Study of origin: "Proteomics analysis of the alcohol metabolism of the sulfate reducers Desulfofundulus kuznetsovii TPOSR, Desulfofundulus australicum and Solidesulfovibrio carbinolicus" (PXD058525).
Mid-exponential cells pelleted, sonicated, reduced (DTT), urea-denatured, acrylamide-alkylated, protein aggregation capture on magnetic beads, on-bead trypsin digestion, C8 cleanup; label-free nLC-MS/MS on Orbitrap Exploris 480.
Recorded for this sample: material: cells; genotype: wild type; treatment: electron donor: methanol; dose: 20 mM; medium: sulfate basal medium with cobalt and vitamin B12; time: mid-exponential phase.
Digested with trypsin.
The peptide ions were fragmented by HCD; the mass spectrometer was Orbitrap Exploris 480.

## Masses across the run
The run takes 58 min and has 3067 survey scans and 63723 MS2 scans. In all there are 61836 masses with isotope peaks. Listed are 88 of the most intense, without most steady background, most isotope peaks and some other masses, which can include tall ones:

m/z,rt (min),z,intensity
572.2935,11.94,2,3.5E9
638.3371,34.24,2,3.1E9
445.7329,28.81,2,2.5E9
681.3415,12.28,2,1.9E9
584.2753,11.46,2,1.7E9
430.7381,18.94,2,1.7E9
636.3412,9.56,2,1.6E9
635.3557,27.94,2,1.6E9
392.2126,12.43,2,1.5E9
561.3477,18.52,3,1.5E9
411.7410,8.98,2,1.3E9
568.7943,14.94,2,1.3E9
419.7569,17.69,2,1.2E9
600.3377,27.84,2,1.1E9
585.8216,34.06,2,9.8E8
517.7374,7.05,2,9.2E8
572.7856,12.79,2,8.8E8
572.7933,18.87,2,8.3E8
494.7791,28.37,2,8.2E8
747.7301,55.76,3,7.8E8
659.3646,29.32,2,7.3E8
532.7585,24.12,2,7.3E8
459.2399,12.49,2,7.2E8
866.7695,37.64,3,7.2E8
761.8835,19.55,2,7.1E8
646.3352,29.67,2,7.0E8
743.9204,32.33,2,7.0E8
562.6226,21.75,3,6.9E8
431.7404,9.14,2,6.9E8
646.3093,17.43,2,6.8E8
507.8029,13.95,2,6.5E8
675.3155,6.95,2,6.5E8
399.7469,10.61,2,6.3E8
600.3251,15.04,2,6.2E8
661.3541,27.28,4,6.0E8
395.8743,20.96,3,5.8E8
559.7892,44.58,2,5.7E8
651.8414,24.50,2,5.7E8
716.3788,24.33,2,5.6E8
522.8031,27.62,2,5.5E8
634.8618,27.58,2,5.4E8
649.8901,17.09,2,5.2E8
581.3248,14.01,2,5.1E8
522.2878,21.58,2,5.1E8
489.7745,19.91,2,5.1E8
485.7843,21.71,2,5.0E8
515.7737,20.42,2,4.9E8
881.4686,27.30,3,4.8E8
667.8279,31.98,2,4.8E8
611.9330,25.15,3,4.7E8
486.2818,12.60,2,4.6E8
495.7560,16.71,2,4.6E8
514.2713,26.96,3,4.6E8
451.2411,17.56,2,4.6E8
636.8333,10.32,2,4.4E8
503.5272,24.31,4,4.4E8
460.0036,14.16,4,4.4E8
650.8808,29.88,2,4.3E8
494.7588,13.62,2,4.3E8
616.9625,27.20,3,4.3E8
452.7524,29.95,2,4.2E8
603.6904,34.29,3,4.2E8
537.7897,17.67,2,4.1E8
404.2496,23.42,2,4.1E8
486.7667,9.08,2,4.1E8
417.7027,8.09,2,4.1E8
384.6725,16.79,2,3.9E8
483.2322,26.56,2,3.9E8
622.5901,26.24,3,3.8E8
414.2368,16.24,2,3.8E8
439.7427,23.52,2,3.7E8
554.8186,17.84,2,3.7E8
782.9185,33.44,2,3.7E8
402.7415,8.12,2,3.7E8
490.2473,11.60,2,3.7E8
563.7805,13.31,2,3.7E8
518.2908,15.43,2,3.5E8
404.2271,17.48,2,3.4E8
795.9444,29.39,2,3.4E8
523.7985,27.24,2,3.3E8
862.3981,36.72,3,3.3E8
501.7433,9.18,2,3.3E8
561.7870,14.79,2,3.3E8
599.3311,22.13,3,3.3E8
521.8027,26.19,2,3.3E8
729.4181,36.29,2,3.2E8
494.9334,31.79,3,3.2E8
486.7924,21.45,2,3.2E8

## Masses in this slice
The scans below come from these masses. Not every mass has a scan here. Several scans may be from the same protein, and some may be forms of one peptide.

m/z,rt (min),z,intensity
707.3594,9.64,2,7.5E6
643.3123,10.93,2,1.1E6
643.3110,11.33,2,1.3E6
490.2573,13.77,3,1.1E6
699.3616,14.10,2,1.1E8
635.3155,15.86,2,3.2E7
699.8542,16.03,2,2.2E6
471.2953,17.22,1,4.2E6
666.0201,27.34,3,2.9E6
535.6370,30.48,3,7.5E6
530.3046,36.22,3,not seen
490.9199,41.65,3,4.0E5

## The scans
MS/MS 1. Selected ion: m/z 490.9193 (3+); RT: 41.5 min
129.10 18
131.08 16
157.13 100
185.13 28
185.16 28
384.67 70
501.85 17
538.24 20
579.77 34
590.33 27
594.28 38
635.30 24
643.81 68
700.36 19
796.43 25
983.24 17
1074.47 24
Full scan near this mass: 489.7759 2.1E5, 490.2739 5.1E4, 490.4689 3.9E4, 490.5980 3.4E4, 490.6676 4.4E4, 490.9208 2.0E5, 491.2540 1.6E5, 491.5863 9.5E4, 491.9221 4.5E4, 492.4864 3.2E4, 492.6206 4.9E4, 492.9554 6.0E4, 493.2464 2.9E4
Best candidate: ALVISMDLPFAQK + a calcium ion in place of two protons (+37.947 Da) (site open) (40%)
From: Thiol peroxidase (C3Y92_17905, A0A4P6HS53, Solidesulfovibrio carbinolicus), if the peptide is right
Ion assignments:
590.33,y(5)
1074.47,y(9)
594.28,y(10)(2+)
643.81,y(11)(2+)
700.36,y(12)(2+)
185.13,b(2)
129.10,y(1)-18
635.30,y(11)-17(2+)
157.13,a(2)

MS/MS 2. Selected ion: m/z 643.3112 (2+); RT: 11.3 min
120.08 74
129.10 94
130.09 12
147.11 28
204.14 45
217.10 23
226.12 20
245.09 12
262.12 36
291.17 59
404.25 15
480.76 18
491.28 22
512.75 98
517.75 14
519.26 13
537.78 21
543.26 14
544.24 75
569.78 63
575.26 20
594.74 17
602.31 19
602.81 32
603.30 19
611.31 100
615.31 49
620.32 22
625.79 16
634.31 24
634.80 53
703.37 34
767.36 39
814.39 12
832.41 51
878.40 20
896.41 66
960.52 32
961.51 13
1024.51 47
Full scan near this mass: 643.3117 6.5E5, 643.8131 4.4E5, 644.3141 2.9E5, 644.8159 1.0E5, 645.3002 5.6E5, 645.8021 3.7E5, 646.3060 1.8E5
Best candidate: FNKEM[+15.9949]ESLSGK (99%)
From: Thiol peroxidase (C3Y92_17905, A0A4P6HS53, Solidesulfovibrio carbinolicus)
Ion assignments:
147.11,y(1)
204.14,y(2)
291.17,y(3)
404.25,y(4)
491.28,y(5)
620.32,y(6)
767.36,y(7)
896.41,y(8)
1024.51,y(9)
512.75,y(9)(2+)
569.78,y(10)(2+)
262.12,b(2)
519.26,b(4)
129.10,y(1)-18
130.09,y(1)-17
603.30,y(6)-17
703.37,y(7)-64
832.41,y(8)-64
878.40,y(8)-18
480.76,y(9)-64(2+)
537.78,y(10)-64(2+)
245.09,b(2)-17
611.31,p-64(2+)
634.31,p-18(2+)
634.80,p-17(2+)
120.08,F immonium

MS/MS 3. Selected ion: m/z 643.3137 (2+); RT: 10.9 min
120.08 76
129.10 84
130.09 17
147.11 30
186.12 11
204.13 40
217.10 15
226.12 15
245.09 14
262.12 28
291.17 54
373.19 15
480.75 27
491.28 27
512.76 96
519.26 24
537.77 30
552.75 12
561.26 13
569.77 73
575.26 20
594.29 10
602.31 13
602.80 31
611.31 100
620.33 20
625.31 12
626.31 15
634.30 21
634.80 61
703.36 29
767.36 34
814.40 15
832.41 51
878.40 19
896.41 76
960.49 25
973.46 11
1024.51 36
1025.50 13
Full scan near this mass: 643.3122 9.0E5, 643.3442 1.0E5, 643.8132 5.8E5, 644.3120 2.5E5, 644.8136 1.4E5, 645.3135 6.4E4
Same precursor as scan 2 and at about the same time. The peaks in common include scan 2's y(3), y(5), y(6), y(7), y(8), y(9), y(9)(2+) and y(10)(2+).
Best candidate: FNKEM[+15.9949]ESLSGK (99%)
From: Thiol peroxidase (C3Y92_17905, A0A4P6HS53, Solidesulfovibrio carbinolicus)
Ion assignments:
147.11,y(1)
204.13,y(2)
291.17,y(3)
491.28,y(5)
620.33,y(6)
767.36,y(7)
896.41,y(8)
1024.51,y(9)
512.76,y(9)(2+)
569.77,y(10)(2+)
262.12,b(2)
519.26,b(4)
129.10,y(1)-18
130.09,y(1)-17
186.12,y(2)-18
602.31,y(6)-18
703.36,y(7)-64
832.41,y(8)-64
878.40,y(8)-18
480.75,y(9)-64(2+)
537.77,y(10)-64(2+)
245.09,b(2)-17
373.19,b(3)-17
561.26,b(10)-18(2+)
611.31,p-64(2+)
634.30,p-18(2+)
634.80,p-17(2+)
120.08,F immonium

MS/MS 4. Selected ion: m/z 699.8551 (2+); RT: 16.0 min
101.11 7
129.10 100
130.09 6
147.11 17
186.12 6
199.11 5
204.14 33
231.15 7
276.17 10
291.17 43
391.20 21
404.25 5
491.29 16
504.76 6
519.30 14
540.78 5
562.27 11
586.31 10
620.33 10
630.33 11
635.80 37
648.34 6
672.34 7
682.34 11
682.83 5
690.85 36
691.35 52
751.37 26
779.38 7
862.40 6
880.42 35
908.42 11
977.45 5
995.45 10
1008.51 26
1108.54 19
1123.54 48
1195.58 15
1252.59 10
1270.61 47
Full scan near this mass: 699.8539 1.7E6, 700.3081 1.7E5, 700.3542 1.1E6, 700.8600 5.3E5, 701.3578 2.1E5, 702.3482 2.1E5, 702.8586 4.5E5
Compared with scan 3, the neutral mass is about 113.08 Da heavier. Shared peaks include that scan's y(1), y(2), y(3), y(5) and y(6).
Best candidate: KFN[+0.9840]KEMESLSGK (99%)
From: Thiol peroxidase (C3Y92_17905, A0A4P6HS53, Solidesulfovibrio carbinolicus)
Ion assignments:
147.11,y(1)
204.14,y(2)
291.17,y(3)
404.25,y(4)
491.29,y(5)
620.33,y(6)
751.37,y(7)
880.42,y(8)
1008.51,y(9)
504.76,y(9)(2+)
1123.54,y(10)
562.27,y(10)(2+)
1270.61,y(11)
635.80,y(11)(2+)
276.17,b(2)
391.20,b(3)
519.30,b(4)
648.34,b(5)
779.38,b(6)
908.42,b(7)
995.45,b(8)
1108.54,b(9)
1195.58,b(10)
1252.59,b(11)
129.10,y(1)-18
130.09,y(1)-17
186.12,y(2)-18
862.40,y(8)-18
630.33,b(5)-18
977.45,b(8)-18
101.11,a(1)
690.85,p-18(2+)
691.35,p-17(2+)

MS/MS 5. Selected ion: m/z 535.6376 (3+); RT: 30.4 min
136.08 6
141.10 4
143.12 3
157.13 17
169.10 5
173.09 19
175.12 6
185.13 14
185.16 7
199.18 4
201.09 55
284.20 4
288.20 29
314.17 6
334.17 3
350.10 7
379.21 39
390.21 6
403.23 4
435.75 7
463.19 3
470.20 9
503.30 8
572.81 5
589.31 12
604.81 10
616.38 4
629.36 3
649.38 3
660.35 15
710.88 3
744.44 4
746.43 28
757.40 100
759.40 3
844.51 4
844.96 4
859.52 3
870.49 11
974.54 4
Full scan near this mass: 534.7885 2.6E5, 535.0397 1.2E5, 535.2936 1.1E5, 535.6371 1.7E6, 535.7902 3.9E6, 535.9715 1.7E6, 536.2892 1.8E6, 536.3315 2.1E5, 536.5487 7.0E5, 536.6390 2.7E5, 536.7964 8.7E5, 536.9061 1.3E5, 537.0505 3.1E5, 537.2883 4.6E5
Best candidate: ALVISM[+15.9949]DLPFAQKR (99%)
From: Thiol peroxidase (C3Y92_17905, A0A4P6HS53, Solidesulfovibrio carbinolicus)
Ion assignments:
175.12,y(1)
649.38,y(5)
746.43,y(6)
859.52,y(7)
974.54,y(8)
604.81,y(10)(2+)
710.88,y(12)(2+)
185.13,b(2)
284.20,b(3)
572.81,y(10)-64(2+)
157.13,a(2)

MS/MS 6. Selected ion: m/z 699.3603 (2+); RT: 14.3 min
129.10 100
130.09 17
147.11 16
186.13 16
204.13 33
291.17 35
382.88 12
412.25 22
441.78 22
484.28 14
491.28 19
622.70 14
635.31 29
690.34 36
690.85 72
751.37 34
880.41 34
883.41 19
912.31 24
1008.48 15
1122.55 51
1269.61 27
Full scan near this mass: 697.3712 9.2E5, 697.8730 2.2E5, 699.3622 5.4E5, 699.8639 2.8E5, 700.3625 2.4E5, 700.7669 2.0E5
Relative to scan 4, this peptide measures about 0.99 Da lighter. The peaks in common include scan 4's y(1), y(2), y(3), y(5), y(7) and y(8). Shifted by that mass, divided by the ion's charge: that scan's y(10) to 1122.55, y(11) to 1269.61, y(11)(2+) to 635.31.
Best candidate: KFNKEMESLSGK (99%)
From: Thiol peroxidase (C3Y92_17905, A0A4P6HS53, Solidesulfovibrio carbinolicus)
Ion assignments:
147.11,y(1)
204.13,y(2)
291.17,y(3)
491.28,y(5)
751.37,y(7)
880.41,y(8)
1008.48,y(9)
1122.55,y(10)
1269.61,y(11)
635.31,y(11)(2+)
129.10,y(1)-18
130.09,y(1)-17
690.34,p-18(2+)
690.85,p-17(2+)

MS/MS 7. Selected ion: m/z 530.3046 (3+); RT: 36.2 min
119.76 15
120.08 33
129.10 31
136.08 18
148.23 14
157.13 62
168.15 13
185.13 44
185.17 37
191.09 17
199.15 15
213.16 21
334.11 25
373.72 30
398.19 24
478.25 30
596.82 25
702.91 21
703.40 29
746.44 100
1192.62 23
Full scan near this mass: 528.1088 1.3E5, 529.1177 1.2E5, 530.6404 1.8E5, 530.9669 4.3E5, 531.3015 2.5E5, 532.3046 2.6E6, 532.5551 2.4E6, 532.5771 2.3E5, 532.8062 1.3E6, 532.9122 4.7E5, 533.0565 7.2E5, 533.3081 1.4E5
Compared with scan 5, the neutral mass is about 16.00 Da lighter. Shared peaks include that scan's b(2) and y(6). Shifted by that mass, divided by the ion's charge: that scan's y(10)(2+) to 596.82.
Best candidate: ALVISMDLPFAQKR (60%)
From: Thiol peroxidase (C3Y92_17905, A0A4P6HS53, Solidesulfovibrio carbinolicus), if the peptide is right
Ion assignments:
746.44,y(6)
373.72,y(6)(2+)
1192.62,y(10)
596.82,y(10)(2+)
185.13,b(2)
157.13,a(2)
185.17,internal LV-28
213.16,internal LV
334.11,internal SMD
120.08,F immonium

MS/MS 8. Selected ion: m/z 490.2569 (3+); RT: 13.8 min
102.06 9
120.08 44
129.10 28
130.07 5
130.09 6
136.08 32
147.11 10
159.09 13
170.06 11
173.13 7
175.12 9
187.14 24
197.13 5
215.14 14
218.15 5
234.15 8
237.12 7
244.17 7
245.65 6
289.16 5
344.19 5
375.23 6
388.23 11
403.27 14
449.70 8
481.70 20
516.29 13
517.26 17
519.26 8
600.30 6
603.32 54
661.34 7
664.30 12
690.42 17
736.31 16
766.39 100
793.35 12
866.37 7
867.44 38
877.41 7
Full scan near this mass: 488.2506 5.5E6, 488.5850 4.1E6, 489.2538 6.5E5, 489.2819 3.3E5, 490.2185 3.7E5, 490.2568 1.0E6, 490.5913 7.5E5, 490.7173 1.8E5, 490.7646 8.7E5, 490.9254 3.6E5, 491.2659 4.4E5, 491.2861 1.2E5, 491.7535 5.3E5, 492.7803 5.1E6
Compared with scan 3, this peptide measures about 183.14 Da heavier. The peaks in common include scan 3's b(4) and y(1). Shifted by that mass, divided by the ion's charge: scan 3's y(10)(2+) to 661.34 (y(12)(2+) here).
Best candidate: FNKEMESLSGKAK (99%)
From: Thiol peroxidase (C3Y92_17905, A0A4P6HS53, Solidesulfovibrio carbinolicus)
Ion assignments:
147.11,y(1)
218.15,y(2)
403.27,y(4)
245.65,y(5)(2+)
690.42,y(7)
661.34,y(12)(2+)
519.26,b(4)
866.37,b(7)
129.10,y(1)-18
130.09,y(1)-17
102.06,E immonium
120.08,F immonium

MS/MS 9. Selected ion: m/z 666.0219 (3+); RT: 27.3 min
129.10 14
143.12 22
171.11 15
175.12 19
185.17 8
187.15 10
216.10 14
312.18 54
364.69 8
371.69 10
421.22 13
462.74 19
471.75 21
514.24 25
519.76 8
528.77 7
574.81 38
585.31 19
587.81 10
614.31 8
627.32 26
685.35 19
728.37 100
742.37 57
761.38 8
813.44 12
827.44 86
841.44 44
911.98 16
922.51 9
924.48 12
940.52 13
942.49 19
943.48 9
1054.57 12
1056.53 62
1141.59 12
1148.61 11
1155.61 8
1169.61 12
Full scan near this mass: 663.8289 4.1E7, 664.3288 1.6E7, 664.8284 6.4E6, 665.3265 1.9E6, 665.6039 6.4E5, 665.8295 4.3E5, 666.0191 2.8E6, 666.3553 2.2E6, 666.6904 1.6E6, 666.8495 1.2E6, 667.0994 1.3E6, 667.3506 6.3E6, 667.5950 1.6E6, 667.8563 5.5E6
Best candidate: RWAEAAGVTNIVTLSDHR (99%)
From: Thiol peroxidase (C3Y92_17905, A0A4P6HS53, Solidesulfovibrio carbinolicus)
Ion assignments:
175.12,y(1)
312.18,y(2)
514.24,y(4)
627.32,y(5)
728.37,y(6)
364.69,y(6)(2+)
827.44,y(7)
940.52,y(8)
1054.57,y(9)
1155.61,y(10)
614.31,b(5)
685.35,b(6)
742.37,b(7)
371.69,b(7)(2+)
841.44,b(8)
421.22,b(8)(2+)
942.49,b(9)
471.75,b(9)(2+)
1056.53,b(10)
528.77,b(10)(2+)
1169.61,b(11)
585.31,b(11)(2+)
922.51,y(8)-18
924.48,b(9)-18
462.74,b(9)-18(2+)
519.76,b(10)-18(2+)
813.44,a(8)
216.10,internal TN

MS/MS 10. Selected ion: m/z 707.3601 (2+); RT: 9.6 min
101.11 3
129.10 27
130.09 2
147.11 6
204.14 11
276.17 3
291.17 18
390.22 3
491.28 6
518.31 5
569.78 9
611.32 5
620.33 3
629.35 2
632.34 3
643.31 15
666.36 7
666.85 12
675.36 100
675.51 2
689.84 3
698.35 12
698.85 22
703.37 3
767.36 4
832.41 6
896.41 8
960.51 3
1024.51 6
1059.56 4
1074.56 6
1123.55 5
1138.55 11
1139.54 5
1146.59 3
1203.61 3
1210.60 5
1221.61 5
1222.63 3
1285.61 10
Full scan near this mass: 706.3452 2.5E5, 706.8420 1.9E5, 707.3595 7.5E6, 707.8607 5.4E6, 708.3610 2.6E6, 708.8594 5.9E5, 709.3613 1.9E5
Relative to scan 6, this peptide measures about 16.00 Da heavier. Shared peaks include that scan's y(1), y(2), y(3) and y(5). Moved by the same mass: that scan's y(7) to 767.36, y(8) to 896.41, y(9) to 1024.51, y(10) to 1138.55, y(11) to 1285.61.
Best candidate: KFNKEM[+15.9949]ESLSGK (99%)
From: Thiol peroxidase (C3Y92_17905, A0A4P6HS53, Solidesulfovibrio carbinolicus)
Ion assignments:
147.11,y(1)
204.14,y(2)
291.17,y(3)
491.28,y(5)
620.33,y(6)
767.36,y(7)
896.41,y(8)
1024.51,y(9)
1138.55,y(10)
569.78,y(10)(2+)
1285.61,y(11)
643.31,y(11)(2+)
276.17,b(2)
390.22,b(3)
518.31,b(4)
1123.55,b(9)
1210.60,b(10)
129.10,y(1)-18
130.09,y(1)-17
703.37,y(7)-64
832.41,y(8)-64
960.51,y(9)-64
611.32,y(11)-64(2+)
629.35,b(5)-18
1059.56,b(9)-64
1146.59,b(10)-64
1203.61,b(11)-64
101.11,a(1)
675.36,p-64(2+)
698.35,p-18(2+)
698.85,p-17(2+)

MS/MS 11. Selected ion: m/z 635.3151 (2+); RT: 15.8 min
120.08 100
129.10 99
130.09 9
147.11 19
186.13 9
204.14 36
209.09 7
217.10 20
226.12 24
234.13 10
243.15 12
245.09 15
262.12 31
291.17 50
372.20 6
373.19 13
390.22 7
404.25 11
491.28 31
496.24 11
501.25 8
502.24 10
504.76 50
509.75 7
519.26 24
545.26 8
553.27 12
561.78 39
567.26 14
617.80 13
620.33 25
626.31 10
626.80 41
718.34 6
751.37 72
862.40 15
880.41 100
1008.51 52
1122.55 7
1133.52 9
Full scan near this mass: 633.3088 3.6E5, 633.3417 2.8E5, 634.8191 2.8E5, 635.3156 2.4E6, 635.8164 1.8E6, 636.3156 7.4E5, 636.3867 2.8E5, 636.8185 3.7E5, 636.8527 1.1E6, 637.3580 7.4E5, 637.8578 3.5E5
Compared with scan 2, the neutral mass is about 15.99 Da lighter. Recurring here: that scan's b(2), b(4), y(1), y(2), y(3), y(4), y(5) and y(6). Shifted by that mass, divided by the ion's charge: that scan's y(7) to 751.37, y(8) to 880.41, y(9) to 1008.51, y(9)(2+) to 504.76, y(10)(2+) to 561.78.
Best candidate: FNKEMESLSGK (99%)
From: Thiol peroxidase (C3Y92_17905, A0A4P6HS53, Solidesulfovibrio carbinolicus)
Ion assignments:
147.11,y(1)
204.14,y(2)
291.17,y(3)
404.25,y(4)
491.28,y(5)
620.33,y(6)
751.37,y(7)
880.41,y(8)
1008.51,y(9)
504.76,y(9)(2+)
1122.55,y(10)
561.78,y(10)(2+)
262.12,b(2)
390.22,b(3)
519.26,b(4)
129.10,y(1)-18
130.09,y(1)-17
186.13,y(2)-18
862.40,y(8)-18
496.24,y(9)-17(2+)
553.27,y(10)-17(2+)
245.09,b(2)-17
373.19,b(3)-17
501.25,b(4)-18
502.24,b(4)-17
234.13,a(2)
626.31,p-18(2+)
626.80,p-17(2+)
243.15,internal NK
120.08,F immonium

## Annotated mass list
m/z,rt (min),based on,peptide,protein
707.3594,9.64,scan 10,KFNKEM[+15.9949]ESLSGK,Thiol peroxidase (A0A4P6HS53)
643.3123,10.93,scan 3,FNKEM[+15.9949]ESLSGK,Thiol peroxidase (A0A4P6HS53)
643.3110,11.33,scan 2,FNKEM[+15.9949]ESLSGK,Thiol peroxidase (A0A4P6HS53)
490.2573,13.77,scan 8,FNKEMESLSGKAK,Thiol peroxidase (A0A4P6HS53)
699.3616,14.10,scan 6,KFNKEMESLSGK,Thiol peroxidase (A0A4P6HS53)
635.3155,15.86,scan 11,FNKEMESLSGK,Thiol peroxidase (A0A4P6HS53)
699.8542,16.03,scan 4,KFN[+0.9840]KEMESLSGK,Thiol peroxidase (A0A4P6HS53)
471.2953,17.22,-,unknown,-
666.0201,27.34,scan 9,RWAEAAGVTNIVTLSDHR,Thiol peroxidase (A0A4P6HS53)
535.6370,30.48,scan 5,ALVISM[+15.9949]DLPFAQKR,Thiol peroxidase (A0A4P6HS53)
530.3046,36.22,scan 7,ALVISMDLPFAQKR (uncertain),"Thiol peroxidase (A0A4P6HS53), if the peptide is right"
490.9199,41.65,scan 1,"ALVISMDLPFAQK and a calcium ion in place of two protons (+37.947 Da), position not fixed by the fragments (only a guess)","Thiol peroxidase (A0A4P6HS53), if the peptide is right"

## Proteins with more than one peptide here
- Scans 2, 3, 4, 5, 6, 8, 9, 10 and 11: 5 peptides of Thiol peroxidase (C3Y92_17905, A0A4P6HS53, Solidesulfovibrio carbinolicus). These scans cover residues 70-114 of its 171 residues. Scans 1 and 7 may belong here too.